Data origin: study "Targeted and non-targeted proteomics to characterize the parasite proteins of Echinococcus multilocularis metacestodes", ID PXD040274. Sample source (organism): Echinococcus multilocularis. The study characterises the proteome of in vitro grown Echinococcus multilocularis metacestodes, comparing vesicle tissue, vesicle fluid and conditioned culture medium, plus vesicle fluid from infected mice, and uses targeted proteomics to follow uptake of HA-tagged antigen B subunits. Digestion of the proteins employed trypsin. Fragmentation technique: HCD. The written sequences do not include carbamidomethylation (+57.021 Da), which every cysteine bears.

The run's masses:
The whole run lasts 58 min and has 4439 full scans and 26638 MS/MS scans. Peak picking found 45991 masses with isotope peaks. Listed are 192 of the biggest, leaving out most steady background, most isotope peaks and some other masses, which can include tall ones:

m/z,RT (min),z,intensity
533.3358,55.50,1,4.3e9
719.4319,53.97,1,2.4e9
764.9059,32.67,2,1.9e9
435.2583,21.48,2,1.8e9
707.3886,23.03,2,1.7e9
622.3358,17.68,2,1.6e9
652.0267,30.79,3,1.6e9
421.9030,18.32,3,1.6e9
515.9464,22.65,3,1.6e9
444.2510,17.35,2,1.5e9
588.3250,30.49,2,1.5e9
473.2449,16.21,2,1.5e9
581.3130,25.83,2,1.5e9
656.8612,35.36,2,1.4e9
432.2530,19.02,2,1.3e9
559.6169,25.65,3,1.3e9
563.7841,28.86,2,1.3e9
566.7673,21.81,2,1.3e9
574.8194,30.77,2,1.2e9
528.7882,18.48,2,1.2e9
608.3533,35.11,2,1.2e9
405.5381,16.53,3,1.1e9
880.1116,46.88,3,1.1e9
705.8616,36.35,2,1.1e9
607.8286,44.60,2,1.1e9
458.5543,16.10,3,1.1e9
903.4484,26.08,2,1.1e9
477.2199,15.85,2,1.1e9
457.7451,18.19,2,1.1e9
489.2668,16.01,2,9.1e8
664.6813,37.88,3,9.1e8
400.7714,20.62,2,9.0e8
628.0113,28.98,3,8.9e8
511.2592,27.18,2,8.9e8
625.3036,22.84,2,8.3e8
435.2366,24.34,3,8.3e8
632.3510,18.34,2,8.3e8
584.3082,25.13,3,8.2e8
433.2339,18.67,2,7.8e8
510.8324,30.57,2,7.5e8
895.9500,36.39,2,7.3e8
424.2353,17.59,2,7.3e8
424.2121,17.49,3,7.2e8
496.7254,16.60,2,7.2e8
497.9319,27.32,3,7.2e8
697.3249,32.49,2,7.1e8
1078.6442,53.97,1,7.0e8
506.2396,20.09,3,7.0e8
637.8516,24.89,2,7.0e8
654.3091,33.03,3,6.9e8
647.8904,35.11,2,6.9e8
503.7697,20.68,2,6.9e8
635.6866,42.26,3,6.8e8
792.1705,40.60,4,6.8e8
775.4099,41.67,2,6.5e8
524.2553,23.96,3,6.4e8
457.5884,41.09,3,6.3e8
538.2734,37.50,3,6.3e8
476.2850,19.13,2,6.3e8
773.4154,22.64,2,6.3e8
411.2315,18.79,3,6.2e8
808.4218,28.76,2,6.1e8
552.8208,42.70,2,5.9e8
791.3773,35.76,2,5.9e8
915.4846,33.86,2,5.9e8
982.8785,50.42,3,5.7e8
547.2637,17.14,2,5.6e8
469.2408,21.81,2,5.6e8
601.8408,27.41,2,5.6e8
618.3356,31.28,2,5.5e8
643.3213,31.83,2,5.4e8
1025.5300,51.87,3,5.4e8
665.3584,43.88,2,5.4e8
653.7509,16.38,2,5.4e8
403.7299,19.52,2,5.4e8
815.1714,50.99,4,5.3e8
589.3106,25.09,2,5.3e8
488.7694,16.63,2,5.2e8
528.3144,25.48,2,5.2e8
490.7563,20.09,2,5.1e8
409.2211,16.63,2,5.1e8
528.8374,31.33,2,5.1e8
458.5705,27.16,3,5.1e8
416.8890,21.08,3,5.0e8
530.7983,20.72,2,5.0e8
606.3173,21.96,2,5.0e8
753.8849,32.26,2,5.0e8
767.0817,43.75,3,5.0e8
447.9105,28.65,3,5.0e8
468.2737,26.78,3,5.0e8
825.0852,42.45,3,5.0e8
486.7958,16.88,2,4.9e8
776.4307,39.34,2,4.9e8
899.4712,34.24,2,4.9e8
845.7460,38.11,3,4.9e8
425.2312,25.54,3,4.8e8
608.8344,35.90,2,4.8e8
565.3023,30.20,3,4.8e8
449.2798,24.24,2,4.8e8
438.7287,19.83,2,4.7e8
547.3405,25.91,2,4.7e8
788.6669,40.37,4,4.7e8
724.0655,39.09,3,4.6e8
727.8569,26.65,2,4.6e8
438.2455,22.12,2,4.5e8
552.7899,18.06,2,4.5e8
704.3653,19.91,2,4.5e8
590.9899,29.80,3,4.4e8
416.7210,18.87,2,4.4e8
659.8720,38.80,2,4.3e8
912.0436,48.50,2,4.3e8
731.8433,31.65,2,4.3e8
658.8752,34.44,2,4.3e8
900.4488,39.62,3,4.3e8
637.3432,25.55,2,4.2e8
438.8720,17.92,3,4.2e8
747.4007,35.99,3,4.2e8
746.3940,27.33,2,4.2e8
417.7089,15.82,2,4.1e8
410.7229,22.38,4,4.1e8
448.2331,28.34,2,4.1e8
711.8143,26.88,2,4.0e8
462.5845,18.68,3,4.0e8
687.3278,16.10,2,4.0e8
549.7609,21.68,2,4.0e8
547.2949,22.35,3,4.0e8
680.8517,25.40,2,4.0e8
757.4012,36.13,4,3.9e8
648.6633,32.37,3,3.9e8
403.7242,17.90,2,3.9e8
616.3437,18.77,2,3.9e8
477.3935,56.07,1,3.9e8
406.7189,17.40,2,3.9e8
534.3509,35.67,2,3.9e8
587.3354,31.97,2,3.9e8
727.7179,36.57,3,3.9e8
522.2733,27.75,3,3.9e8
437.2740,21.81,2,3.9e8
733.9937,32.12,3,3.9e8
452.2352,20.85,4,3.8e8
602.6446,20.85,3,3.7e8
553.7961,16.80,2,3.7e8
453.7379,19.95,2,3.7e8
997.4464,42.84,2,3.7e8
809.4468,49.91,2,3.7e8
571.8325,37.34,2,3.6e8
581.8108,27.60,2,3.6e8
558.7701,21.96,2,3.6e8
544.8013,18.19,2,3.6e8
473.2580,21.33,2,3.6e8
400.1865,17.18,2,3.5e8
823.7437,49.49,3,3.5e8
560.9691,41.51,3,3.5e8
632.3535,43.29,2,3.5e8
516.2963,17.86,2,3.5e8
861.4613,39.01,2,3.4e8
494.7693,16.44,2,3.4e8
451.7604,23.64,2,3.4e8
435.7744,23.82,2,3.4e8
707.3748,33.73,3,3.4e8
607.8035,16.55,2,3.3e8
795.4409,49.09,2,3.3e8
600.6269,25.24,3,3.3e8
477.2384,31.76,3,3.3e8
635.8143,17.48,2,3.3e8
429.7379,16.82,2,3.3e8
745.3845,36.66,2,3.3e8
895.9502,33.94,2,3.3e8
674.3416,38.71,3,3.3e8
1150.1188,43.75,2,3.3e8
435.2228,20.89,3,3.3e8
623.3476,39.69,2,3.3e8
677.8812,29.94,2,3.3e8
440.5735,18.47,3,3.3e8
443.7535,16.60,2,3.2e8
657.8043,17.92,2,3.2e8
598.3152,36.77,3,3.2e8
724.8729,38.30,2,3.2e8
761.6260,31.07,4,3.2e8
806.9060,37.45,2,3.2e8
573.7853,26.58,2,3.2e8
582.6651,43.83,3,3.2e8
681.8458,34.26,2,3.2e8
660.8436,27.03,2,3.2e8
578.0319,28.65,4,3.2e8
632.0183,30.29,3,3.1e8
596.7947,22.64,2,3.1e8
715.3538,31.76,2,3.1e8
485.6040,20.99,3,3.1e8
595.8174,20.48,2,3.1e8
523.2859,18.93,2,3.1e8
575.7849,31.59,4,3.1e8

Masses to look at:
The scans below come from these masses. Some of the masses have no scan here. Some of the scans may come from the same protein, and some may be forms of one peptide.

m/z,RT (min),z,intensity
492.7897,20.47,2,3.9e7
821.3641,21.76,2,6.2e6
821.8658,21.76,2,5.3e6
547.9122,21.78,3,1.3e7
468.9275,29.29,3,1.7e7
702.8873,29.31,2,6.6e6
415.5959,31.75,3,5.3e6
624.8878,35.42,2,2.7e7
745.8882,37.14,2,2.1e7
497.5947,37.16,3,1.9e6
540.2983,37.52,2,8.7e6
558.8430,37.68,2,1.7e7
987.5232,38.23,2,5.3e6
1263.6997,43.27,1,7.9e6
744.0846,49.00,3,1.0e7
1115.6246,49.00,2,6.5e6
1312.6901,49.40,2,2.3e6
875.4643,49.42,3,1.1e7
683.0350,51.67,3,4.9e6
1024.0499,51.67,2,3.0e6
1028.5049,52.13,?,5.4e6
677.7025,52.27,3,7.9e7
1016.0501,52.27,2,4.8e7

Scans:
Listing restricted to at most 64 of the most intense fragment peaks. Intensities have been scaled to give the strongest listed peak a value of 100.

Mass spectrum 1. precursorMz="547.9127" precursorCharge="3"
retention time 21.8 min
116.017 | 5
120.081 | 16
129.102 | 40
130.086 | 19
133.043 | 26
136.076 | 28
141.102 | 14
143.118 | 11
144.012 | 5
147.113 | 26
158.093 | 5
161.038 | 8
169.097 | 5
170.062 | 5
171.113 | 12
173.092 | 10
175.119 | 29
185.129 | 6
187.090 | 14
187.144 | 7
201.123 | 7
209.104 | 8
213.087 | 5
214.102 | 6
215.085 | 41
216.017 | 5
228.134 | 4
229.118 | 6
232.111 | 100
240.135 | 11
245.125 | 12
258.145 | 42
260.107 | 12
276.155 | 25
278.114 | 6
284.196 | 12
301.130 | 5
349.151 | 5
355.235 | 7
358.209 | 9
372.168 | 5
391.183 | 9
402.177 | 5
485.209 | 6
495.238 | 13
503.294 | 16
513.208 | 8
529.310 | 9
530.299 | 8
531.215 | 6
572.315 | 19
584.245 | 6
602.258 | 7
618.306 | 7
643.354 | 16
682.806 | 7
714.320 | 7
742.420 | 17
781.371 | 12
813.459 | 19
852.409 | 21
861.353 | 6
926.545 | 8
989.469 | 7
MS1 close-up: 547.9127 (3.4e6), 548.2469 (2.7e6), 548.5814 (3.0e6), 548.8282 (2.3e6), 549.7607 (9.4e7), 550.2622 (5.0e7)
Match: CVETYHAYNLDEK, confident
Marked peaks:
116.017 | 5 "?"
120.081 | 16 "?"
129.102 | 40 "y1-18"
130.086 | 19 "y1-17"
133.043 | 26 "a1"
136.076 | 28 "imm(Y)"
141.102 | 14 "?"
143.118 | 11 "?"
144.012 | 5 "?"
147.113 | 26 "y1"
158.093 | 5 "?"
161.038 | 8 "?"
169.097 | 5 "?"
170.062 | 5 "?"
171.113 | 12 "?"
173.092 | 10 "?"
175.119 | 29 "?"
185.129 | 6 "?"
187.090 | 14 "y3-18^2+"
187.144 | 7 "?"
201.123 | 7 "int. VE-28"
209.104 | 8 "int. HA"
213.087 | 5 "?"
214.102 | 6 "?"
215.085 | 41 "?"
216.017 | 5 "?"
228.134 | 4 "int. NL"
229.118 | 6 "int. VE"
232.111 | 100 "a2"
240.135 | 11 "?"
245.125 | 12 "?"
258.145 | 42 "y2-18"
260.107 | 12 "b2"
276.155 | 25 "y2"
278.114 | 6 "int. YN"
284.196 | 12 "?"
301.130 | 5 "int. YH"
349.151 | 5 "int. AYN"
355.235 | 7 "?"
358.209 | 9 "?"
372.168 | 5 "int. YHA"
391.183 | 9 "y3"
402.177 | 5 "int. TYH"
485.209 | 6 "?"
495.238 | 13 "y8^2+"
503.294 | 16 "?"
513.208 | 8 "?"
529.310 | 9 "?"
530.299 | 8 "?"
531.215 | 6 "?"
572.315 | 19 "?"
584.245 | 6 "?"
602.258 | 7 "?"
618.306 | 7 "y5"
643.354 | 16 "?"
682.806 | 7 "y11-18^2+"
714.320 | 7 "?"
742.420 | 17 "?"
781.371 | 12 "y6"
813.459 | 19 "?"
852.409 | 21 "y7"
861.353 | 6 "b7"
926.545 | 8 "?"
989.469 | 7 "y8"
Likely co-fragmented peptide: AVIAVAPQTAR [z=2] - 171.113 (b2) | 175.119 (y1) | 284.196 (b3) | 355.235 (b4) | 572.315 (y5) | 643.354 (y6) | 742.420 (y7) | 813.459 (y8) | 926.545 (y9)

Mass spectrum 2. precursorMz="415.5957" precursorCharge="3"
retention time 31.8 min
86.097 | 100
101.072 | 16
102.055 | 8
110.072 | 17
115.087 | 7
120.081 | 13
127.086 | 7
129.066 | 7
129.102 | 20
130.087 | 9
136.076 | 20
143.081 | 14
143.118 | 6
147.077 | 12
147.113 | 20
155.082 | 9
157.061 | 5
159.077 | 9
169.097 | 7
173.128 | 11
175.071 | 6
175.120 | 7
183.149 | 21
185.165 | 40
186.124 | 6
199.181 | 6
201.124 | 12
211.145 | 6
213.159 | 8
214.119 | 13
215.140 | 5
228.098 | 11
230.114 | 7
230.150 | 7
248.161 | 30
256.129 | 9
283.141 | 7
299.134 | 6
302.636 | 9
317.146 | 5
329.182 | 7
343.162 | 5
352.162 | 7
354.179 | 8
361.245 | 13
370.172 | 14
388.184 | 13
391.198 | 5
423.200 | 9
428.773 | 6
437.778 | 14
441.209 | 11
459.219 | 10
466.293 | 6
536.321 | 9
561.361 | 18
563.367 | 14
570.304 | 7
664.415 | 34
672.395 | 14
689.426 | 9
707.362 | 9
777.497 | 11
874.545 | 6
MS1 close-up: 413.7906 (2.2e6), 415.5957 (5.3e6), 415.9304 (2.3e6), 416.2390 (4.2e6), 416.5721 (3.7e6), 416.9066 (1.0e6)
Match: LVTGPLTFIRK, confident
Marked peaks:
86.097 | 100 "imm(L/I)"
101.072 | 16 "?"
102.055 | 8 "?"
110.072 | 17 "?"
115.087 | 7 "?"
120.081 | 13 "imm(F)"
127.086 | 7 "?"
129.066 | 7 "?"
129.102 | 20 "y1-18"
130.087 | 9 "y1-17"
136.076 | 20 "?"
143.081 | 14 "?"
143.118 | 6 "?"
147.077 | 12 "?"
147.113 | 20 "y1"
155.082 | 9 "?"
157.061 | 5 "?"
159.077 | 9 "?"
169.097 | 7 "?"
173.128 | 11 "?"
175.071 | 6 "?"
175.120 | 7 "?"
183.149 | 21 "?"
185.165 | 40 "a2"
186.124 | 6 "?"
199.181 | 6 "?"
201.124 | 12 "?"
211.145 | 6 "?"
213.159 | 8 "b2"
214.119 | 13 "?"
215.140 | 5 "?"
228.098 | 11 "?"
230.114 | 7 "?"
230.150 | 7 "?"
248.161 | 30 "?"
256.129 | 9 "int. TGP"
283.141 | 7 "?"
299.134 | 6 "?"
302.636 | 9 "?"
317.146 | 5 "?"
329.182 | 7 "?"
343.162 | 5 "?"
352.162 | 7 "?"
354.179 | 8 "?"
361.245 | 13 "?"
370.172 | 14 "?"
388.184 | 13 "?"
391.198 | 5 "?"
423.200 | 9 "?"
428.773 | 6 "y7-18^2+"
437.778 | 14 "y7^2+"
441.209 | 11 "?"
459.219 | 10 "?"
466.293 | 6 "y8^2+"
536.321 | 9 "?"
561.361 | 18 "?"
563.367 | 14 "y4"
570.304 | 7 "?"
664.415 | 34 "y5"
672.395 | 14 "?"
689.426 | 9 "?"
707.362 | 9 "?"
777.497 | 11 "y6"
874.545 | 6 "y7"

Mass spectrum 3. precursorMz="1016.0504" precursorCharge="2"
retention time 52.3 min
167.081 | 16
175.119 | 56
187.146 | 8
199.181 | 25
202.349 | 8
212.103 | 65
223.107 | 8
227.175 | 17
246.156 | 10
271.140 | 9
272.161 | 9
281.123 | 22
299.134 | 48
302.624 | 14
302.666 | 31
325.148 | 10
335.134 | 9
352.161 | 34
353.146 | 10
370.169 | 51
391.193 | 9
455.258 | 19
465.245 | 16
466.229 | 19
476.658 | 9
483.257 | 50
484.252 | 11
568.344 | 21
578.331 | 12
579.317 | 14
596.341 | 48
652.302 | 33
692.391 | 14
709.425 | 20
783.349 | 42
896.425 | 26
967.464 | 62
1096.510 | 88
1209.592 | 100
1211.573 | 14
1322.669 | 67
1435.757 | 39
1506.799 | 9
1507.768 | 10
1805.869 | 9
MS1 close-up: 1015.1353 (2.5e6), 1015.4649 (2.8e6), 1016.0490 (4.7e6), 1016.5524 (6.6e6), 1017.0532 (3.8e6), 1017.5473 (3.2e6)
Match: ILPNSALLIEALMNFTDR, confident
Marked peaks:
167.081 | 16 "?"
175.119 | 56 "y1"
187.146 | 8 "?"
199.181 | 25 "a2"
202.349 | 8 "?"
212.103 | 65 "int. PN"
223.107 | 8 "?"
227.175 | 17 "b2"
246.156 | 10 "?"
271.140 | 9 "?"
272.161 | 9 "int. SAL"
281.123 | 22 "int. PNS-18"
299.134 | 48 "int. PNS"
302.624 | 14 "?"
302.666 | 31 "?"
325.148 | 10 "?"
335.134 | 9 "?"
352.161 | 34 "?"
353.146 | 10 "?"
370.169 | 51 "int. PNSA"
391.193 | 9 "y3"
455.258 | 19 "?"
465.245 | 16 "?"
466.229 | 19 "?"
476.658 | 9 "?"
483.257 | 50 "int. PNSAL"
484.252 | 11 "?"
568.344 | 21 "a6"
578.331 | 12 "b6-18"
579.317 | 14 "b6-17"
596.341 | 48 "b6"
652.302 | 33 "y5"
692.391 | 14 "b7-17"
709.425 | 20 "b7"
783.349 | 42 "y6"
896.425 | 26 "y7"
967.464 | 62 "y8"
1096.510 | 88 "y9"
1209.592 | 100 "y10"
1211.573 | 14 "?"
1322.669 | 67 "y11"
1435.757 | 39 "y12"
1506.799 | 9 "y13"
1507.768 | 10 "?"
1805.869 | 9 "?"

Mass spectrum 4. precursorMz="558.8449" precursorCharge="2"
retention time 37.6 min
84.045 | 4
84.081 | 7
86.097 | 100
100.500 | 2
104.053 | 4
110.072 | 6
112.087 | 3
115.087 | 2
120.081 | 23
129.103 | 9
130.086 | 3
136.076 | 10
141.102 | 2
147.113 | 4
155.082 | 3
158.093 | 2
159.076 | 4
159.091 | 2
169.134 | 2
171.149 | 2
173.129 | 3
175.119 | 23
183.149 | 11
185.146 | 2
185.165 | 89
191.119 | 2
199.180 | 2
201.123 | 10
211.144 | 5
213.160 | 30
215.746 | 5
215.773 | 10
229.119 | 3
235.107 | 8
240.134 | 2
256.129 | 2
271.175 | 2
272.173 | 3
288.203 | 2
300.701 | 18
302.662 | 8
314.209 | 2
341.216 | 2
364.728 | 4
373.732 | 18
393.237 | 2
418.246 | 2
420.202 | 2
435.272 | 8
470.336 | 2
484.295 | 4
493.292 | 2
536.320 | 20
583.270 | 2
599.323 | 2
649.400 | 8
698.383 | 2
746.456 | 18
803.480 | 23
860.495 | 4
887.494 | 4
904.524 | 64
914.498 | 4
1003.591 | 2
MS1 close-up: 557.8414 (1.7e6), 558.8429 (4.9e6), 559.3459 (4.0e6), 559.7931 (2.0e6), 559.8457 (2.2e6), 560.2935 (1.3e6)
Compared with scan 2, this peptide measures about 128.09 Da lighter. Shared peaks include that scan's b2. Moved by the same mass, divided by the ion's charge: scan 2's y4 to 435.272 (y3 here), y5 to 536.320 (y4 here), y6 to 649.400 (y5 here), y7 to 746.456 (y6 here), y7^2+ to 373.732 (y6^2+ here).
Match: LVTGPLTFIR, confident
Marked peaks:
84.045 | 4 "?"
84.081 | 7 "?"
86.097 | 100 "imm(L/I)"
100.500 | 2 "?"
104.053 | 4 "?"
110.072 | 6 "?"
112.087 | 3 "imm(R-17)"
115.087 | 2 "?"
120.081 | 23 "imm(F)"
129.103 | 9 "?"
130.086 | 3 "?"
136.076 | 10 "?"
141.102 | 2 "?"
147.113 | 4 "?"
155.082 | 3 "int. GP"
158.093 | 2 "y1-17"
159.076 | 4 "int. TG"
159.091 | 2 "?"
169.134 | 2 "?"
171.149 | 2 "?"
173.129 | 3 "int. VT-28"
175.119 | 23 "y1"
183.149 | 11 "int. PL-28"
185.146 | 2 "?"
185.165 | 89 "a2"
191.119 | 2 "?"
199.180 | 2 "?"
201.123 | 10 "int. VT"
211.144 | 5 "int. PL"
213.160 | 30 "b2"
215.746 | 5 "?"
215.773 | 10 "?"
229.119 | 3 "?"
235.107 | 8 "?"
240.134 | 2 "?"
256.129 | 2 "int. TGP"
271.175 | 2 "y2-17"
272.173 | 3 "?"
288.203 | 2 "y2"
300.701 | 18 "?"
302.662 | 8 "?"
314.209 | 2 "b3"
341.216 | 2 "?"
364.728 | 4 "y6-18^2+"
373.732 | 18 "y6^2+"
393.237 | 2 "y7-18^2+"
418.246 | 2 "y3-17"
420.202 | 2 "?"
435.272 | 8 "y3"
470.336 | 2 "?"
484.295 | 4 "?"
493.292 | 2 "y9-18^2+"
536.320 | 20 "y4"
583.270 | 2 "?"
599.323 | 2 "?"
649.400 | 8 "y5"
698.383 | 2 "?"
746.456 | 18 "y6"
803.480 | 23 "y7"
860.495 | 4 "?"
887.494 | 4 "y8-17"
904.524 | 64 "y8"
914.498 | 4 "?"
1003.591 | 2 "y9"

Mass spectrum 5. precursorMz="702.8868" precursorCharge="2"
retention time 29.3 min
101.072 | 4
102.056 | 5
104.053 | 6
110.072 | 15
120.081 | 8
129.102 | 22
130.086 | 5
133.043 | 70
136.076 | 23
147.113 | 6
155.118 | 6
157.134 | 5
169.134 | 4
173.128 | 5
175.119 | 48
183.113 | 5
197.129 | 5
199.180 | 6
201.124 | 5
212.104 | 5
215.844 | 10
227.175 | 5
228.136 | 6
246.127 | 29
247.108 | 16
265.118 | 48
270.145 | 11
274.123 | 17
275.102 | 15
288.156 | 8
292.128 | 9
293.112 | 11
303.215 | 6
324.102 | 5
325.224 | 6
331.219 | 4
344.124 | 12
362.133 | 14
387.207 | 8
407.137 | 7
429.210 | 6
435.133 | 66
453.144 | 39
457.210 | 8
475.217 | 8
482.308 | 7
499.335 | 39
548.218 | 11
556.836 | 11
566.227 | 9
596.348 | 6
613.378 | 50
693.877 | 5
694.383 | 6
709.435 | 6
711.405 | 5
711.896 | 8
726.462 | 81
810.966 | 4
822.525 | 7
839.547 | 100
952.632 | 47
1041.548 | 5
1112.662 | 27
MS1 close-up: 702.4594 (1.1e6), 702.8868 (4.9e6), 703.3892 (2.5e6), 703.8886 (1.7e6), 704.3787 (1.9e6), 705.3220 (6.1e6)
Match: EYCIILNPVKR, confident
Marked peaks:
101.072 | 4 "?"
102.056 | 5 "a1"
104.053 | 6 "?"
110.072 | 15 "?"
120.081 | 8 "?"
129.102 | 22 "?"
130.086 | 5 "?"
133.043 | 70 "imm(C(cam))"
136.076 | 23 "imm(Y)"
147.113 | 6 "?"
155.118 | 6 "?"
157.134 | 5 "?"
169.134 | 4 "int. PV-28"
173.128 | 5 "?"
175.119 | 48 "y1"
183.113 | 5 "?"
197.129 | 5 "int. PV"
199.180 | 6 "int. II-28"
201.124 | 5 "?"
212.104 | 5 "int. NP"
215.844 | 10 "?"
227.175 | 5 "int. II"
228.136 | 6 "int. LN"
246.127 | 29 "int. CI-28"
247.108 | 16 "?"
265.118 | 48 "a2"
270.145 | 11 "?"
274.123 | 17 "int. CI"
275.102 | 15 "b2-18"
288.156 | 8 "?"
292.128 | 9 "?"
293.112 | 11 "b2"
303.215 | 6 "y2"
324.102 | 5 "int. YC"
325.224 | 6 "int. PVK"
331.219 | 4 "?"
344.124 | 12 "?"
362.133 | 14 "?"
387.207 | 8 "int. CII"
407.137 | 7 "?"
429.210 | 6 "?"
435.133 | 66 "b3-18"
453.144 | 39 "b3"
457.210 | 8 "?"
475.217 | 8 "?"
482.308 | 7 "y4-17"
499.335 | 39 "y4"
548.218 | 11 "b4-18"
556.836 | 11 "y9^2+"
566.227 | 9 "b4"
596.348 | 6 "y5-17"
613.378 | 50 "y5"
693.877 | 5 "parent-18^2+"
694.383 | 6 "parent-18^2+ isotope"
709.435 | 6 "y6-17"
711.405 | 5 "?"
711.896 | 8 "?"
726.462 | 81 "y6"
810.966 | 4 "?"
822.525 | 7 "y7-17"
839.547 | 100 "y7"
952.632 | 47 "y8"
1041.548 | 5 "?"
1112.662 | 27 "y9"

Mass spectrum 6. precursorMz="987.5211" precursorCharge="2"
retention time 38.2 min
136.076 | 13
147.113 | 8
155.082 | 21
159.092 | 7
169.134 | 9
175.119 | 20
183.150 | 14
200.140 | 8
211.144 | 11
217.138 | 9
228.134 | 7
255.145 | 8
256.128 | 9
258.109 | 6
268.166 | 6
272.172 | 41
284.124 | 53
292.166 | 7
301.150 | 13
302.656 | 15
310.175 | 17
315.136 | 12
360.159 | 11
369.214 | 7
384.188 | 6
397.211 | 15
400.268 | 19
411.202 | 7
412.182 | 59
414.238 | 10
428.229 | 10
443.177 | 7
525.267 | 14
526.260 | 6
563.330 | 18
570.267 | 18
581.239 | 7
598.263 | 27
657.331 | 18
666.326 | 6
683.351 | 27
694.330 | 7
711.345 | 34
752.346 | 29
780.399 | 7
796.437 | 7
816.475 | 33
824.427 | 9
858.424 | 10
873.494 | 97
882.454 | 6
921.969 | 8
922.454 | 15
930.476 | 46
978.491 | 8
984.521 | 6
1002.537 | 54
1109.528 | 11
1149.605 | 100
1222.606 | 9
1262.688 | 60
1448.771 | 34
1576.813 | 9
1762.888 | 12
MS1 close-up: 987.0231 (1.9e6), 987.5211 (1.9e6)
Match: IPGEQWLFEGPGVYKPR via the M+1 peak, confident
Marked peaks:
136.076 | 13 "imm(Y)"
147.113 | 8 "?"
155.082 | 21 "int. PG"
159.092 | 7 "imm(W)"
169.134 | 9 "?"
175.119 | 20 "y1"
183.150 | 14 "a2"
200.140 | 8 "?"
211.144 | 11 "b2"
217.138 | 9 "?"
228.134 | 7 "?"
255.145 | 8 "y2-17"
256.128 | 9 "?"
258.109 | 6 "int. EQ"
268.166 | 6 "b3"
272.172 | 41 "y2"
284.124 | 53 "int. PGE"
292.166 | 7 "int. YK"
301.150 | 13 "?"
302.656 | 15 "?"
310.175 | 17 "?"
315.136 | 12 "?"
360.159 | 11 "?"
369.214 | 7 "a4"
384.188 | 6 "?"
397.211 | 15 "b4"
400.268 | 19 "y3"
411.202 | 7 "?"
412.182 | 59 "int. PGEQ"
414.238 | 10 "?"
428.229 | 10 "int. QWL"
443.177 | 7 "?"
525.267 | 14 "b5"
526.260 | 6 "?"
563.330 | 18 "y4"
570.267 | 18 "?"
581.239 | 7 "?"
598.263 | 27 "int. PGEQW"
657.331 | 18 "?"
666.326 | 6 "?"
683.351 | 27 "a6"
694.330 | 7 "?"
711.345 | 34 "b6"
752.346 | 29 "?"
780.399 | 7 "y13-17^2+"
796.437 | 7 "a7"
816.475 | 33 "y7"
824.427 | 9 "b7"
858.424 | 10 "?"
873.494 | 97 "y8"
882.454 | 6 "?"
921.969 | 8 "y16-17^2+"
922.454 | 15 "?"
930.476 | 46 "y16^2+"
978.491 | 8 "?"
984.521 | 6 "y9-18"
1002.537 | 54 "y9"
1109.528 | 11 "?"
1149.605 | 100 "y10"
1222.606 | 9 "?"
1262.688 | 60 "y11"
1448.771 | 34 "y12"
1576.813 | 9 "?"
1762.888 | 12 "y15"

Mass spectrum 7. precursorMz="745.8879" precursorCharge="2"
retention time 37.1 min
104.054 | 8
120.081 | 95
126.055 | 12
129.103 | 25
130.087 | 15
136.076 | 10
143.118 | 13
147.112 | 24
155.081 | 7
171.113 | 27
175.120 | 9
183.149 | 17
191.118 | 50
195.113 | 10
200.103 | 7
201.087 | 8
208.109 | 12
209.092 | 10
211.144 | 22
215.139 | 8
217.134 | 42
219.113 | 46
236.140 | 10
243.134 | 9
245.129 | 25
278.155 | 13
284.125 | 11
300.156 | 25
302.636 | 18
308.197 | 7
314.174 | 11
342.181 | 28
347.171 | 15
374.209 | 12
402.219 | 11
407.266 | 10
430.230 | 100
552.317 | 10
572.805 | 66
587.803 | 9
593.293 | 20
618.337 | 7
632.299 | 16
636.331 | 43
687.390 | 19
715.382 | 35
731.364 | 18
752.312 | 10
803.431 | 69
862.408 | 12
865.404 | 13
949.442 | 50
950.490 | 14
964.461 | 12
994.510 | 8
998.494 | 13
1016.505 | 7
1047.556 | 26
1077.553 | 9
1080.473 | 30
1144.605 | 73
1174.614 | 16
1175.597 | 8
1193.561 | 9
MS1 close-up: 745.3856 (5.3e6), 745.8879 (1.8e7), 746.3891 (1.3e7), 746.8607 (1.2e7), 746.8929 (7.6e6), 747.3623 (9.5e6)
Match: FAQPPFPLYPGEK, confident
Marked peaks:
104.054 | 8 "?"
120.081 | 95 "imm(F)"
126.055 | 12 "?"
129.103 | 25 "y1-18"
130.087 | 15 "y1-17"
136.076 | 10 "imm(Y)"
143.118 | 13 "?"
147.112 | 24 "y1"
155.081 | 7 "int. PG"
171.113 | 27 "?"
175.120 | 9 "?"
183.149 | 17 "int. PL-28"
191.118 | 50 "a2"
195.113 | 10 "int. PP"
200.103 | 7 "int. AQ"
201.087 | 8 "?"
208.109 | 12 "?"
209.092 | 10 "?"
211.144 | 22 "int. PL"
215.139 | 8 "?"
217.134 | 42 "int. PF-28"
219.113 | 46 "b2"
236.140 | 10 "?"
243.134 | 9 "?"
245.129 | 25 "int. PF"
278.155 | 13 "?"
284.125 | 11 "int. PGE"
300.156 | 25 "?"
302.636 | 18 "?"
308.197 | 7 "?"
314.174 | 11 "?"
342.181 | 28 "int. PPF"
347.171 | 15 "b3"
374.209 | 12 "int. PLY"
402.219 | 11 "y7^2+"
407.266 | 10 "?"
430.230 | 100 "y4"
552.317 | 10 "int. PPFPL"
572.805 | 66 "y10^2+"
587.803 | 9 "?"
593.293 | 20 "y5"
618.337 | 7 "?"
632.299 | 16 "?"
636.331 | 43 "?"
687.390 | 19 "?"
715.382 | 35 "int. PPFPLY"
731.364 | 18 "?"
752.312 | 10 "?"
803.431 | 69 "y7"
862.408 | 12 "?"
865.404 | 13 "?"
949.442 | 50 "?"
950.490 | 14 "?"
964.461 | 12 "?"
994.510 | 8 "?"
998.494 | 13 "?"
1016.505 | 7 "?"
1047.556 | 26 "y9"
1077.553 | 9 "?"
1080.473 | 30 "?"
1144.605 | 73 "y10"
1174.614 | 16 "?"
1175.597 | 8 "?"
1193.561 | 9 "?"
Likely co-fragmented peptide: VAELMSMVEEAGAR [z=2] - 171.113 (b2) | 175.120 (y1) | 300.156 (b3) | 632.299 (y6) | 731.364 (y7) | 862.408 (y8) | 949.442 (y9) | 1193.561 (y11)

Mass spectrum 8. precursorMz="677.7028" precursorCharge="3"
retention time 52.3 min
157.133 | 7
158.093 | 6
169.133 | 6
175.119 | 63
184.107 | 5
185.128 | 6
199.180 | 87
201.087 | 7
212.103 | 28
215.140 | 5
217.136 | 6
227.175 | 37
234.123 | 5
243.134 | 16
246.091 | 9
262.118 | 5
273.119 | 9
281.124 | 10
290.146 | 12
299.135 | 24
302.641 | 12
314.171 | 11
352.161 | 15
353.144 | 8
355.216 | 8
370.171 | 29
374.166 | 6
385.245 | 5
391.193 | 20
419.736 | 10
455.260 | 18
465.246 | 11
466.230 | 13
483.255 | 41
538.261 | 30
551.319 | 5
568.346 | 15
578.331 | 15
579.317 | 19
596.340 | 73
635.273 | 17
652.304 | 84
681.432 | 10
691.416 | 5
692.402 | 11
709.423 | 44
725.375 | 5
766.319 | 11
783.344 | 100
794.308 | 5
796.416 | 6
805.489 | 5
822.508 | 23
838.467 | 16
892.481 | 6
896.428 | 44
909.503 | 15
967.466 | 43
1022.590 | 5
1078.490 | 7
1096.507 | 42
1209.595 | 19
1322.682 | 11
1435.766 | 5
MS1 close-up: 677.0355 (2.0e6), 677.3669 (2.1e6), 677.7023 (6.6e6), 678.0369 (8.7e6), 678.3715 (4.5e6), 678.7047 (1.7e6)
Same neutral mass as scan 3, at another charge and at about the same time. The peaks in common include scan 3's y5, y6, y7, y8, y9, y10, y11 and y12.
Match: ILPNSALLIEALMNFTDR, confident
Marked peaks:
157.133 | 7 "int. AL-28"
158.093 | 6 "y1-17"
169.133 | 6 "?"
175.119 | 63 "y1"
184.107 | 5 "int. PN-28"
185.128 | 6 "int. AL"
199.180 | 87 "a2"
201.087 | 7 "int. EA"
212.103 | 28 "int. PN"
215.140 | 5 "int. IE-28"
217.136 | 6 "?"
227.175 | 37 "b2"
234.123 | 5 "int. NF-28"
243.134 | 16 "int. IE"
246.091 | 9 "int. MN"
262.118 | 5 "int. NF"
273.119 | 9 "y2-17"
281.124 | 10 "int. PNS-18"
290.146 | 12 "y2"
299.135 | 24 "int. PNS"
302.641 | 12 "?"
314.171 | 11 "int. IEA"
352.161 | 15 "?"
353.144 | 8 "?"
355.216 | 8 "?"
370.171 | 29 "int. PNSA"
374.166 | 6 "y3-17"
385.245 | 5 "int. SALL"
391.193 | 20 "y3"
419.736 | 10 "?"
455.260 | 18 "?"
465.246 | 11 "?"
466.230 | 13 "?"
483.255 | 41 "int. PNSAL"
538.261 | 30 "y4"
551.319 | 5 "?"
568.346 | 15 "a6"
578.331 | 15 "b6-18"
579.317 | 19 "b6-17"
596.340 | 73 "b6"
635.273 | 17 "y5-17"
652.304 | 84 "y5"
681.432 | 10 "a7"
691.416 | 5 "b7-18"
692.402 | 11 "b7-17"
709.423 | 44 "b7"
725.375 | 5 "?"
766.319 | 11 "y6-17"
783.344 | 100 "y6"
794.308 | 5 "?"
796.416 | 6 "?"
805.489 | 5 "b8-17"
822.508 | 23 "b8"
838.467 | 16 "?"
892.481 | 6 "?"
896.428 | 44 "y7"
909.503 | 15 "?"
967.466 | 43 "y8"
1022.590 | 5 "?"
1078.490 | 7 "y9-18"
1096.507 | 42 "y9"
1209.595 | 19 "y10"
1322.682 | 11 "y11"
1435.766 | 5 "y12"

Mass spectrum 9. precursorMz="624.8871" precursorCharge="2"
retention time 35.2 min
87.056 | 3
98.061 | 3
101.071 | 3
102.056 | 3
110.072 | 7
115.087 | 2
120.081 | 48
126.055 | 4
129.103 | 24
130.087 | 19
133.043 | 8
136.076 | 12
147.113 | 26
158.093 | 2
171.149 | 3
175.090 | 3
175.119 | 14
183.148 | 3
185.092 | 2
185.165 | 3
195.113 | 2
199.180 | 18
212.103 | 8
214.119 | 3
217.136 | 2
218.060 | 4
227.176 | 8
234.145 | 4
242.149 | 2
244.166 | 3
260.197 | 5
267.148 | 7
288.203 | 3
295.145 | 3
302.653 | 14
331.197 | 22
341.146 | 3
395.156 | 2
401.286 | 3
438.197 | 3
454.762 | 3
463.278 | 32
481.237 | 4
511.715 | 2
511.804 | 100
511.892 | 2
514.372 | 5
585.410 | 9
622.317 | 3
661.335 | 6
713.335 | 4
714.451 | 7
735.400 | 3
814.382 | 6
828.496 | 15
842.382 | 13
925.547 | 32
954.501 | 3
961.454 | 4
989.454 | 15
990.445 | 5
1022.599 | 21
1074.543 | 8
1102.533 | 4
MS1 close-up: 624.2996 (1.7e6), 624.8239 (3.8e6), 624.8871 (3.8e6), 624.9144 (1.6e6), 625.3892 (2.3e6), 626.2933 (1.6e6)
Match: ILPPNEALLLR, confident
Marked peaks:
87.056 | 3 "imm(N)"
98.061 | 3 "?"
101.071 | 3 "?"
102.056 | 3 "imm(E)"
110.072 | 7 "?"
115.087 | 2 "?"
120.081 | 48 "?"
126.055 | 4 "?"
129.103 | 24 "?"
130.087 | 19 "?"
133.043 | 8 "?"
136.076 | 12 "?"
147.113 | 26 "?"
158.093 | 2 "y1-17"
171.149 | 3 "?"
175.090 | 3 "?"
175.119 | 14 "y1"
183.148 | 3 "?"
185.092 | 2 "?"
185.165 | 3 "?"
195.113 | 2 "int. PP"
199.180 | 18 "a2"
212.103 | 8 "int. PN"
214.119 | 3 "?"
217.136 | 2 "?"
218.060 | 4 "?"
227.176 | 8 "b2"
234.145 | 4 "?"
242.149 | 2 "?"
244.166 | 3 "?"
260.197 | 5 "?"
267.148 | 7 "?"
288.203 | 3 "y2"
295.145 | 3 "?"
302.653 | 14 "?"
331.197 | 22 "?"
341.146 | 3 "int. PNE"
395.156 | 2 "?"
401.286 | 3 "y3"
438.197 | 3 "int. PPNE"
454.762 | 3 "y8-17^2+"
463.278 | 32 "y8^2+"
481.237 | 4 "?"
511.715 | 2 "?"
511.804 | 100 "y9^2+"
511.892 | 2 "?"
514.372 | 5 "y4"
585.410 | 9 "y5"
622.317 | 3 "int. PPNEAL"
661.335 | 6 "?"
713.335 | 4 "?"
714.451 | 7 "y6"
735.400 | 3 "b7"
814.382 | 6 "?"
828.496 | 15 "y7"
842.382 | 13 "?"
925.547 | 32 "y8"
954.501 | 3 "?"
961.454 | 4 "?"
989.454 | 15 "?"
990.445 | 5 "?"
1022.599 | 21 "y9"
1074.543 | 8 "?"
1102.533 | 4 "?"

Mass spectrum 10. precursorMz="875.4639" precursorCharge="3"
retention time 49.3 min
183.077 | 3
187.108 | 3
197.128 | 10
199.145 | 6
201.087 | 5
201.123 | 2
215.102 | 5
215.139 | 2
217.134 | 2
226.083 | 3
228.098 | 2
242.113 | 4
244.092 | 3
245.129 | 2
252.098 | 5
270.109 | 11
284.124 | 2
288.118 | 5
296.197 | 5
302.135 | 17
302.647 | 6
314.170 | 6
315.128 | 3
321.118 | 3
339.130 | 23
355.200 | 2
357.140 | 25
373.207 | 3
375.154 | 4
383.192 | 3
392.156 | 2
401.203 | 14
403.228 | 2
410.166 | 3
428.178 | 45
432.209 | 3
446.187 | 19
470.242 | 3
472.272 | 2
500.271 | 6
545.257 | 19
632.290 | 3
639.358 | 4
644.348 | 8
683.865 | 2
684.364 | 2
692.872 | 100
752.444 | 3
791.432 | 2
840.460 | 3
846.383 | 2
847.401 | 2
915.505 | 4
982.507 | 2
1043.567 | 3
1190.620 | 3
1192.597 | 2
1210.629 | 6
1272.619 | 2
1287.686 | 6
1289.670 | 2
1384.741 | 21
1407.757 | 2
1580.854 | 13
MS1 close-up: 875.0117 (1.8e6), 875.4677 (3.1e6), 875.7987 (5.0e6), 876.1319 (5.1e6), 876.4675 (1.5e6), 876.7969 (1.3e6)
Match: [+42.0106]-ASSSAVSDVVVPVPPFQYLHVLDR, confident
Marked peaks:
183.077 | 3 "b2-18"
187.108 | 3 "int. VS"
197.128 | 10 "int. VP"
199.145 | 6 "int. VV"
201.087 | 5 "b2"
201.123 | 2 "?"
215.102 | 5 "int. DV"
215.139 | 2 "?"
217.134 | 2 "int. PF-28"
226.083 | 3 "?"
228.098 | 2 "?"
242.113 | 4 "?"
244.092 | 3 "?"
245.129 | 2 "int. PF"
252.098 | 5 "?"
270.109 | 11 "b3-18"
284.124 | 2 "int. VSD-18"
288.118 | 5 "b3"
296.197 | 5 "int. VVP"
302.135 | 17 "int. VSD"
302.647 | 6 "?"
314.170 | 6 "int. DVV"
315.128 | 3 "?"
321.118 | 3 "?"
339.130 | 23 "?"
355.200 | 2 "?"
357.140 | 25 "b4-18"
373.207 | 3 "?"
375.154 | 4 "b4"
383.192 | 3 "?"
392.156 | 2 "?"
401.203 | 14 "int. VSDV"
403.228 | 2 "y3"
410.166 | 3 "?"
428.178 | 45 "b5-18"
432.209 | 3 "?"
446.187 | 19 "b5"
470.242 | 3 "int. PPFQ"
472.272 | 2 "?"
500.271 | 6 "?"
545.257 | 19 "b6"
632.290 | 3 "b7"
639.358 | 4 "y5"
644.348 | 8 "y10^2+"
683.865 | 2 "y11-18^2+"
684.364 | 2 "y11-17^2+"
692.872 | 100 "y11^2+"
752.444 | 3 "y6"
791.432 | 2 "?"
840.460 | 3 "y14^2+"
846.383 | 2 "b9"
847.401 | 2 "?"
915.505 | 4 "y7"
982.507 | 2 "?"
1043.567 | 3 "y8"
1190.620 | 3 "y9"
1192.597 | 2 "?"
1210.629 | 6 "?"
1272.619 | 2 "?"
1287.686 | 6 "y10"
1289.670 | 2 "?"
1384.741 | 21 "y11"
1407.757 | 2 "?"
1580.854 | 13 "y13"

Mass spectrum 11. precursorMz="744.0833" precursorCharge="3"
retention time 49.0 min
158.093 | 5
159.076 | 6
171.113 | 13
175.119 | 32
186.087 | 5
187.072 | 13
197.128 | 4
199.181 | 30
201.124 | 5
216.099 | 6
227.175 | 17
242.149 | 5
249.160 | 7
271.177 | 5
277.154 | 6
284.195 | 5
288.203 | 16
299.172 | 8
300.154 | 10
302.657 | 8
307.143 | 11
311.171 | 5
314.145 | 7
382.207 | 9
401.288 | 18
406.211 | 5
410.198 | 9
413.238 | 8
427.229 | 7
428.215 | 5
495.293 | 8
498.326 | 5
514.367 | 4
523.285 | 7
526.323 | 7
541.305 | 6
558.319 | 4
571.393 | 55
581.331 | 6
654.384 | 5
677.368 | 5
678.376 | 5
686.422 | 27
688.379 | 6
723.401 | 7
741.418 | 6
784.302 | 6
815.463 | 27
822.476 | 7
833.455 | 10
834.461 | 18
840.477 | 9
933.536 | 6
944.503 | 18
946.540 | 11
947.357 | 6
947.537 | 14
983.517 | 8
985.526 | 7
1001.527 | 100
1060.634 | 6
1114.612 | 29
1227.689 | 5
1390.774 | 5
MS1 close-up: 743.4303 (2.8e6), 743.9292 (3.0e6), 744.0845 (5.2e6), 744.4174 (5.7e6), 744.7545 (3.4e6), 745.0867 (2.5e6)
Match: LLEGIQSVYILGEEDGLIIR, confident
Marked peaks:
158.093 | 5 "y1-17"
159.076 | 6 "int. EG-28"
171.113 | 13 "?"
175.119 | 32 "y1"
186.087 | 5 "?"
187.072 | 13 "int. EG"
197.128 | 4 "?"
199.181 | 30 "a2"
201.124 | 5 "?"
216.099 | 6 "int. QS"
227.175 | 17 "b2"
242.149 | 5 "?"
249.160 | 7 "int. YI-28"
271.177 | 5 "y2-17"
277.154 | 6 "int. YI"
284.195 | 5 "int. ILG"
288.203 | 16 "y2"
299.172 | 8 "int. GIQ"
300.154 | 10 "int. LEG"
302.657 | 8 "?"
307.143 | 11 "?"
311.171 | 5 "?"
314.145 | 7 "?"
382.207 | 9 "?"
401.288 | 18 "y3"
406.211 | 5 "?"
410.198 | 9 "?"
413.238 | 8 "b4"
427.229 | 7 "?"
428.215 | 5 "int. EGIQ"
495.293 | 8 "?"
498.326 | 5 "a5"
514.367 | 4 "y4"
523.285 | 7 "?"
526.323 | 7 "b5"
541.305 | 6 "?"
558.319 | 4 "?"
571.393 | 55 "y5"
581.331 | 6 "?"
654.384 | 5 "b6"
677.368 | 5 "?"
678.376 | 5 "?"
686.422 | 27 "y6"
688.379 | 6 "?"
723.401 | 7 "b7-18"
741.418 | 6 "b7"
784.302 | 6 "?"
815.463 | 27 "y7"
822.476 | 7 "b8-18"
833.455 | 10 "?"
834.461 | 18 "?"
840.477 | 9 "b8"
933.536 | 6 "?"
944.503 | 18 "y8"
946.540 | 11 "?"
947.357 | 6 "?"
947.537 | 14 "?"
983.517 | 8 "y9-18"
985.526 | 7 "b9-18"
1001.527 | 100 "y9"
1060.634 | 6 "?"
1114.612 | 29 "y10"
1227.689 | 5 "y11"
1390.774 | 5 "y12"
Likely co-fragmented peptide: LGANAILGVSLAVCK [z=2] - 171.113 (b2) | 242.149 (b3) | 307.143 (y2) | 406.211 (y3) | 427.229 (b5) | 677.368 (y6) | 833.455 (y8) | 946.540 (y9)

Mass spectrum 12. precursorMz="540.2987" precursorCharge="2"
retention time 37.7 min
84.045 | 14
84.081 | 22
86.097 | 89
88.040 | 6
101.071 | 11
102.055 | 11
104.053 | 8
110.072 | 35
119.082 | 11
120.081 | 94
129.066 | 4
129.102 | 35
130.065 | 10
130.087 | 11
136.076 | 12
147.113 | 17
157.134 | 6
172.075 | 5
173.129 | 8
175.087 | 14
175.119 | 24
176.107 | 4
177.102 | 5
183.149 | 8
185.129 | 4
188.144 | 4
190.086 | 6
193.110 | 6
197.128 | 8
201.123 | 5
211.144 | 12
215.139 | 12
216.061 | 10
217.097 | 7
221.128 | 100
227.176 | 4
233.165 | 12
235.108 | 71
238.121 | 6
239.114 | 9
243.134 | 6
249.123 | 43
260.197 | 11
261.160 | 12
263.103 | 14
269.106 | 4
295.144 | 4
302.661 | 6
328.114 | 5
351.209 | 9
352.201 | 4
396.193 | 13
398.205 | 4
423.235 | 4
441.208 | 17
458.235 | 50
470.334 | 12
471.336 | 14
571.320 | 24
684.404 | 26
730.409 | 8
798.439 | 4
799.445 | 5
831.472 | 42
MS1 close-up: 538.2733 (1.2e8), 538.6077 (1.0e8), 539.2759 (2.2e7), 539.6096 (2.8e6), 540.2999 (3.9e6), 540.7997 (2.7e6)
Match: TFFLLPGER, confident
Marked peaks:
84.045 | 14 "imm(E-18)"
84.081 | 22 "?"
86.097 | 89 "imm(L/I)"
88.040 | 6 "?"
101.071 | 11 "?"
102.055 | 11 "imm(E)"
104.053 | 8 "?"
110.072 | 35 "?"
119.082 | 11 "?"
120.081 | 94 "imm(F)"
129.066 | 4 "?"
129.102 | 35 "?"
130.065 | 10 "?"
130.087 | 11 "?"
136.076 | 12 "?"
147.113 | 17 "?"
157.134 | 6 "?"
172.075 | 5 "?"
173.129 | 8 "?"
175.087 | 14 "?"
175.119 | 24 "y1"
176.107 | 4 "?"
177.102 | 5 "?"
183.149 | 8 "int. LP-28"
185.129 | 4 "?"
188.144 | 4 "?"
190.086 | 6 "?"
193.110 | 6 "?"
197.128 | 8 "?"
201.123 | 5 "?"
211.144 | 12 "int. LP"
215.139 | 12 "?"
216.061 | 10 "?"
217.097 | 7 "?"
221.128 | 100 "a2"
227.176 | 4 "int. LL"
233.165 | 12 "int. FL-28"
235.108 | 71 "?"
238.121 | 6 "?"
239.114 | 9 "?"
243.134 | 6 "?"
249.123 | 43 "b2"
260.197 | 11 "?"
261.160 | 12 "int. FL"
263.103 | 14 "?"
269.106 | 4 "?"
295.144 | 4 "int. FF"
302.661 | 6 "?"
328.114 | 5 "?"
351.209 | 9 "?"
352.201 | 4 "?"
396.193 | 13 "b3"
398.205 | 4 "?"
423.235 | 4 "?"
441.208 | 17 "y4-17"
458.235 | 50 "y4"
470.334 | 12 "?"
471.336 | 14 "?"
571.320 | 24 "y5"
684.404 | 26 "y6"
730.409 | 8 "?"
798.439 | 4 "?"
799.445 | 5 "?"
831.472 | 42 "y7"

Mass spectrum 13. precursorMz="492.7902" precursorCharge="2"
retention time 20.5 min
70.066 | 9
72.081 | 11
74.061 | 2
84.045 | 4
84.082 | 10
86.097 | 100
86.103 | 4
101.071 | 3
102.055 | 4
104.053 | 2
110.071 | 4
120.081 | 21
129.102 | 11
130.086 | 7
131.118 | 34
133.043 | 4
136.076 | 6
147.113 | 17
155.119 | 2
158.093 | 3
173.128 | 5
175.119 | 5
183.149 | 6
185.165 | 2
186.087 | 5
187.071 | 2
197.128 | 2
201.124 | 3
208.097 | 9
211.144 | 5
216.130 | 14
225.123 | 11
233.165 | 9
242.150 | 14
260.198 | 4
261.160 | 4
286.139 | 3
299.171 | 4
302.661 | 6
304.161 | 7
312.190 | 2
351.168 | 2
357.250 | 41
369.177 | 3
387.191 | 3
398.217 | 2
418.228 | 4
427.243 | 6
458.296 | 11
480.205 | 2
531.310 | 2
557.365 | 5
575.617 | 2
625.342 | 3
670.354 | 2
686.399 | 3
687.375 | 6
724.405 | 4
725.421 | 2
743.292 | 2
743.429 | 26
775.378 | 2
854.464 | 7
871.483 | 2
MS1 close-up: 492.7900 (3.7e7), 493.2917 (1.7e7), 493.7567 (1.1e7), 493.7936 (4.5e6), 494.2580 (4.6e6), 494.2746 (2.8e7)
Match: LQGEVTPLK, confident
Marked peaks:
70.066 | 9 "imm(P)"
72.081 | 11 "imm(V)"
74.061 | 2 "imm(T)"
84.045 | 4 "imm(E-18)"
84.082 | 10 "imm(K-17)"
86.097 | 100 "imm(L/I)"
86.103 | 4 "?"
101.071 | 3 "imm(Q)"
102.055 | 4 "imm(E)"
104.053 | 2 "?"
110.071 | 4 "?"
120.081 | 21 "?"
129.102 | 11 "y1-18"
130.086 | 7 "y1-17"
131.118 | 34 "?"
133.043 | 4 "?"
136.076 | 6 "?"
147.113 | 17 "y1"
155.119 | 2 "?"
158.093 | 3 "int. QG-28"
173.128 | 5 "int. VT-28"
175.119 | 5 "?"
183.149 | 6 "int. PL-28"
185.165 | 2 "?"
186.087 | 5 "int. QG"
187.071 | 2 "int. GE"
197.128 | 2 "?"
201.124 | 3 "int. VT"
208.097 | 9 "?"
211.144 | 5 "int. PL"
216.130 | 14 "?"
225.123 | 11 "b2-17"
233.165 | 9 "?"
242.150 | 14 "b2"
260.198 | 4 "y2"
261.160 | 4 "?"
286.139 | 3 "int. GEV"
299.171 | 4 "b3"
302.661 | 6 "?"
304.161 | 7 "?"
312.190 | 2 "int. TPL"
351.168 | 2 "?"
357.250 | 41 "y3"
369.177 | 3 "?"
387.191 | 3 "?"
398.217 | 2 "?"
418.228 | 4 "?"
427.243 | 6 "y8-18^2+"
458.296 | 11 "y4"
480.205 | 2 "?"
531.310 | 2 "?"
557.365 | 5 "y5"
575.617 | 2 "?"
625.342 | 3 "?"
670.354 | 2 "?"
686.399 | 3 "?"
687.375 | 6 "?"
724.405 | 4 "?"
725.421 | 2 "y7-18"
743.292 | 2 "?"
743.429 | 26 "y7"
775.378 | 2 "?"
854.464 | 7 "y8-17"
871.483 | 2 "y8"

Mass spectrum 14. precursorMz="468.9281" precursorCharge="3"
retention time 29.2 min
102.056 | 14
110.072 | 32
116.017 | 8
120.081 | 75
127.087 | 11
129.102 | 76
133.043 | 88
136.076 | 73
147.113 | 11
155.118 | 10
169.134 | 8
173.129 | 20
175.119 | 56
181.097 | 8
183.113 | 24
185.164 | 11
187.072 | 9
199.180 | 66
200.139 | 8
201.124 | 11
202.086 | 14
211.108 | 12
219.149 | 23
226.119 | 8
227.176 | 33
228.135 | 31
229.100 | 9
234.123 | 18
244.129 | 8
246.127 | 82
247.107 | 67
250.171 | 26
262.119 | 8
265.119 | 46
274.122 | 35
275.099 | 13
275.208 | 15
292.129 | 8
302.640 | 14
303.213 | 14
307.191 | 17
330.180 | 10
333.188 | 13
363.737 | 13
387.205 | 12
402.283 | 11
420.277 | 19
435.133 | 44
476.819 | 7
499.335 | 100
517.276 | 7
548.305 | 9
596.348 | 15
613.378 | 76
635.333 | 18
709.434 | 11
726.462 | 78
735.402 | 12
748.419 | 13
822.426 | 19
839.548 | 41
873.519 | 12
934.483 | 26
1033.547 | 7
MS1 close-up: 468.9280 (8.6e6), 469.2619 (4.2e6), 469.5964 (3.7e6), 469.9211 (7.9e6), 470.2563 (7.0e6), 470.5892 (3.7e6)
Same neutral mass as scan 5, at another charge and at about the same time. Recurring here: scan 5's y1, y2, y4, y5, y6 and y7.
Match: EYCIILNPVKR, confident
Marked peaks:
102.056 | 14 "a1"
110.072 | 32 "?"
116.017 | 8 "?"
120.081 | 75 "?"
127.087 | 11 "?"
129.102 | 76 "?"
133.043 | 88 "imm(C(cam))"
136.076 | 73 "imm(Y)"
147.113 | 11 "?"
155.118 | 10 "?"
169.134 | 8 "?"
173.129 | 20 "?"
175.119 | 56 "y1"
181.097 | 8 "?"
183.113 | 24 "?"
185.164 | 11 "?"
187.072 | 9 "?"
199.180 | 66 "?"
200.139 | 8 "?"
201.124 | 11 "?"
202.086 | 14 "?"
211.108 | 12 "?"
219.149 | 23 "?"
226.119 | 8 "?"
227.176 | 33 "?"
228.135 | 31 "?"
229.100 | 9 "?"
234.123 | 18 "?"
244.129 | 8 "?"
246.127 | 82 "?"
247.107 | 67 "?"
250.171 | 26 "y4^2+"
262.119 | 8 "?"
265.119 | 46 "a2"
274.122 | 35 "?"
275.099 | 13 "b2-18"
275.208 | 15 "?"
292.129 | 8 "?"
302.640 | 14 "?"
303.213 | 14 "y2"
307.191 | 17 "y5^2+"
330.180 | 10 "?"
333.188 | 13 "?"
363.737 | 13 "y6^2+"
387.205 | 12 "int. CII"
402.283 | 11 "y3"
420.277 | 19 "y7^2+"
435.133 | 44 "b3-18"
476.819 | 7 "y8^2+"
499.335 | 100 "y4"
517.276 | 7 "?"
548.305 | 9 "?"
596.348 | 15 "y5-17"
613.378 | 76 "y5"
635.333 | 18 "?"
709.434 | 11 "y6-17"
726.462 | 78 "y6"
735.402 | 12 "?"
748.419 | 13 "?"
822.426 | 19 "?"
839.548 | 41 "y7"
873.519 | 12 "?"
934.483 | 26 "?"
1033.547 | 7 "?"
Likely co-fragmented peptide: LNFVGELSSADKK [z=3] - 147.113 (y1) | 228.135 (b2) | 275.208 (y2) | 548.305 (y5) | 635.333 (y6) | 748.419 (y7) | 934.483 (y9) | 1033.547 (y10)

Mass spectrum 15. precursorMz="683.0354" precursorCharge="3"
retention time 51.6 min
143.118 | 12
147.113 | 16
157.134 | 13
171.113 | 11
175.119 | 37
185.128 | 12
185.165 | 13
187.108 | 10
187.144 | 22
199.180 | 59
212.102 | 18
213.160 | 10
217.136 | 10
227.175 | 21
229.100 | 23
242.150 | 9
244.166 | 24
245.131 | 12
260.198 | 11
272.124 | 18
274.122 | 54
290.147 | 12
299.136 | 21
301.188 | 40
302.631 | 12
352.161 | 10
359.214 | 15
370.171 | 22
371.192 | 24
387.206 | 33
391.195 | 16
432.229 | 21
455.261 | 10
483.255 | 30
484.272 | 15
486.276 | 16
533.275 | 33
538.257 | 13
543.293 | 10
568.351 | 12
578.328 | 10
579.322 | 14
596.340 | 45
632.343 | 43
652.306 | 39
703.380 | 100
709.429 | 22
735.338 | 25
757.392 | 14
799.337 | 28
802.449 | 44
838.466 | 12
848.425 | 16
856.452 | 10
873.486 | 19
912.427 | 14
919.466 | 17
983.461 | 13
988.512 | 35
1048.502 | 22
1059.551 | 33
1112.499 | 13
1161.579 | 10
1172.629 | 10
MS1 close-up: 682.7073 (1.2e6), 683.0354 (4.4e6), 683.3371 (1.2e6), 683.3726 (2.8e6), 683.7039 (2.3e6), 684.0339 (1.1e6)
Compared with scan 8, this peptide measures about 16.00 Da heavier. Shared peaks include scan 8's b2, b6, b7, y1, y2, y3, y4 and y5. Moved by the same mass: scan 8's y6 to 799.337, y7 to 912.427, y8 to 983.461, y9 to 1112.499.
Match: ILPNSALLIEALM[+15.9949]NFTDR, confident
Marked peaks:
143.118 | 12 "?"
147.113 | 16 "?"
157.134 | 13 "?"
171.113 | 11 "?"
175.119 | 37 "y1"
185.128 | 12 "?"
185.165 | 13 "?"
187.108 | 10 "?"
187.144 | 22 "?"
199.180 | 59 "a2"
212.102 | 18 "?"
213.160 | 10 "?"
217.136 | 10 "?"
227.175 | 21 "b2"
229.100 | 23 "?"
242.150 | 9 "?"
244.166 | 24 "?"
245.131 | 12 "?"
260.198 | 11 "?"
272.124 | 18 "?"
274.122 | 54 "?"
290.147 | 12 "y2"
299.136 | 21 "int. PNS"
301.188 | 40 "?"
302.631 | 12 "?"
352.161 | 10 "?"
359.214 | 15 "?"
370.171 | 22 "int. PNSA"
371.192 | 24 "?"
387.206 | 33 "?"
391.195 | 16 "y3"
432.229 | 21 "?"
455.261 | 10 "?"
483.255 | 30 "int. PNSAL"
484.272 | 15 "?"
486.276 | 16 "?"
533.275 | 33 "?"
538.257 | 13 "y4"
543.293 | 10 "?"
568.351 | 12 "?"
578.328 | 10 "b6-18"
579.322 | 14 "b6-17"
596.340 | 45 "b6"
632.343 | 43 "?"
652.306 | 39 "y5"
703.380 | 100 "?"
709.429 | 22 "b7"
735.338 | 25 "y6-64"
757.392 | 14 "?"
799.337 | 28 "y6"
802.449 | 44 "?"
838.466 | 12 "?"
848.425 | 16 "y7-64"
856.452 | 10 "?"
873.486 | 19 "?"
912.427 | 14 "y7"
919.466 | 17 "y8-64"
983.461 | 13 "y8"
988.512 | 35 "?"
1048.502 | 22 "y9-64"
1059.551 | 33 "?"
1112.499 | 13 "y9"
1161.579 | 10 "?"
1172.629 | 10 "?"

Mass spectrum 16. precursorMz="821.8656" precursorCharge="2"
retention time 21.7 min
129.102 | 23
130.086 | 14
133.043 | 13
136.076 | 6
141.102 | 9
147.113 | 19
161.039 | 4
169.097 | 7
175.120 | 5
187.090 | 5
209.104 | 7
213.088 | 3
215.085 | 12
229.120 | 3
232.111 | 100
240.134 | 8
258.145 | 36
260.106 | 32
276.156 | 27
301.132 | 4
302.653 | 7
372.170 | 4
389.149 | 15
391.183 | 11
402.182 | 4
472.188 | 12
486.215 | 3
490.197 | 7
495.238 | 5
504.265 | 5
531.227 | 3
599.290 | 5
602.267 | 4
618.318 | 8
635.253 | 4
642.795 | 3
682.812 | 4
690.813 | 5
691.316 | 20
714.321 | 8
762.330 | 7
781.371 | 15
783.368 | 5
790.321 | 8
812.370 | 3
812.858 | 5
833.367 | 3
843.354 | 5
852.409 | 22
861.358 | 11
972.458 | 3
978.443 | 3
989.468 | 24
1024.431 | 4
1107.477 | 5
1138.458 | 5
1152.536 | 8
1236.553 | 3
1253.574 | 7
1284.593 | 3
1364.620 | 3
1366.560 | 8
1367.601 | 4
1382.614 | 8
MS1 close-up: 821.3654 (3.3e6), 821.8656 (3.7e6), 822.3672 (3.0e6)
Match: CVETYHAYNLDEK via the M+1 peak, confident
Marked peaks:
129.102 | 23 "y1-18"
130.086 | 14 "y1-17"
133.043 | 13 "a1"
136.076 | 6 "imm(Y)"
141.102 | 9 "?"
147.113 | 19 "y1"
161.039 | 4 "?"
169.097 | 7 "?"
175.120 | 5 "?"
187.090 | 5 "?"
209.104 | 7 "int. HA"
213.088 | 3 "?"
215.085 | 12 "?"
229.120 | 3 "int. VE"
232.111 | 100 "a2"
240.134 | 8 "?"
258.145 | 36 "y2-18"
260.106 | 32 "b2"
276.156 | 27 "y2"
301.132 | 4 "int. YH"
302.653 | 7 "?"
372.170 | 4 "int. YHA"
389.149 | 15 "b3"
391.183 | 11 "y3"
402.182 | 4 "?"
472.188 | 12 "b4-18"
486.215 | 3 "?"
490.197 | 7 "b4"
495.238 | 5 "y8^2+"
504.265 | 5 "y4"
531.227 | 3 "?"
599.290 | 5 "?"
602.267 | 4 "?"
618.318 | 8 "y5"
635.253 | 4 "b5-18"
642.795 | 3 "?"
682.812 | 4 "y11-18^2+"
690.813 | 5 "?"
691.316 | 20 "?"
714.321 | 8 "?"
762.330 | 7 "a6"
781.371 | 15 "y6"
783.368 | 5 "?"
790.321 | 8 "b6"
812.370 | 3 "parent-18^2+"
812.858 | 5 "parent-17^2+"
833.367 | 3 "a7"
843.354 | 5 "b7-18"
852.409 | 22 "y7"
861.358 | 11 "b7"
972.458 | 3 "?"
978.443 | 3 "?"
989.468 | 24 "y8"
1024.431 | 4 "b8"
1107.477 | 5 "?"
1138.458 | 5 "b9"
1152.536 | 8 "y9"
1236.553 | 3 "y10-17"
1253.574 | 7 "y10"
1284.593 | 3 "?"
1364.620 | 3 "y11-18"
1366.560 | 8 "b11"
1367.601 | 4 "?"
1382.614 | 8 "y11"

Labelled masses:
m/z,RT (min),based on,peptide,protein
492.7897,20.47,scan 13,LQGEVTPLK,Major vault protein (M5A7J4)
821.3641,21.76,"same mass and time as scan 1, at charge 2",CVETYHAYNLDEK,Major vault protein (M5A7J4)
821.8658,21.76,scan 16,CVETYHAYNLDEK via the M+1 peak,Major vault protein (M5A7J4)
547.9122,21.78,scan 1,CVETYHAYNLDEK,Major vault protein (M5A7J4)
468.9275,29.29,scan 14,EYCIILNPVKR,Major vault protein (M5A7J4)
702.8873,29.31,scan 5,EYCIILNPVKR,Major vault protein (M5A7J4)
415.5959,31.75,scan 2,LVTGPLTFIRK,Major vault protein (M5A7J4)
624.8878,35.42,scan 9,ILPPNEALLLR,Major vault protein (M5A7J4)
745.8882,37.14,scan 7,FAQPPFPLYPGEK,Major vault protein (M5A7J4)
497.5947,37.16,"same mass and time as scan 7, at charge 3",FAQPPFPLYPGEK,Major vault protein (M5A7J4)
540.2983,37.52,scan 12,TFFLLPGER,Major vault protein (M5A7J4)
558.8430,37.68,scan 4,LVTGPLTFIR,Major vault protein (M5A7J4)
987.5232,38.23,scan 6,IPGEQWLFEGPGVYKPR via the M+1 peak,Major vault protein (M5A7J4)
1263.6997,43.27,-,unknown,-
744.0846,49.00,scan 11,LLEGIQSVYILGEEDGLIIR,Major vault protein (M5A7J4)
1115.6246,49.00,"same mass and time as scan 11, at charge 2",LLEGIQSVYILGEEDGLIIR,Major vault protein (M5A7J4)
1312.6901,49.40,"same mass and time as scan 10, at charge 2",[+42.0106]-ASSSAVSDVVVPVPPFQYLHVLDR,Major vault protein (M5A7J4)
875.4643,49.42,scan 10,[+42.0106]-ASSSAVSDVVVPVPPFQYLHVLDR,Major vault protein (M5A7J4)
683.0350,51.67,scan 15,ILPNSALLIEALM[+15.9949]NFTDR,Major vault protein (M5A7J4)
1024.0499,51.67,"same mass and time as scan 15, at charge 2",ILPNSALLIEALM[+15.9949]NFTDR,Major vault protein (M5A7J4)
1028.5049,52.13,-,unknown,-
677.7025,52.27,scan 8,ILPNSALLIEALMNFTDR,Major vault protein (M5A7J4)
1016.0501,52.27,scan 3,ILPNSALLIEALMNFTDR,Major vault protein (M5A7J4)

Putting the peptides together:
- Scans 1, 2, 3, 4, 5, 6, 7, 8, 9, 10, 11, 12, 13, 14, 15 and 16: 12 peptides of Major vault protein (EmuJ_000142500, M5A7J4). These scans cover residues 2-25, 32-42, 61-71, 95-127, 141-157, 171-188, 215-227 and 310-338 of its 869 residues.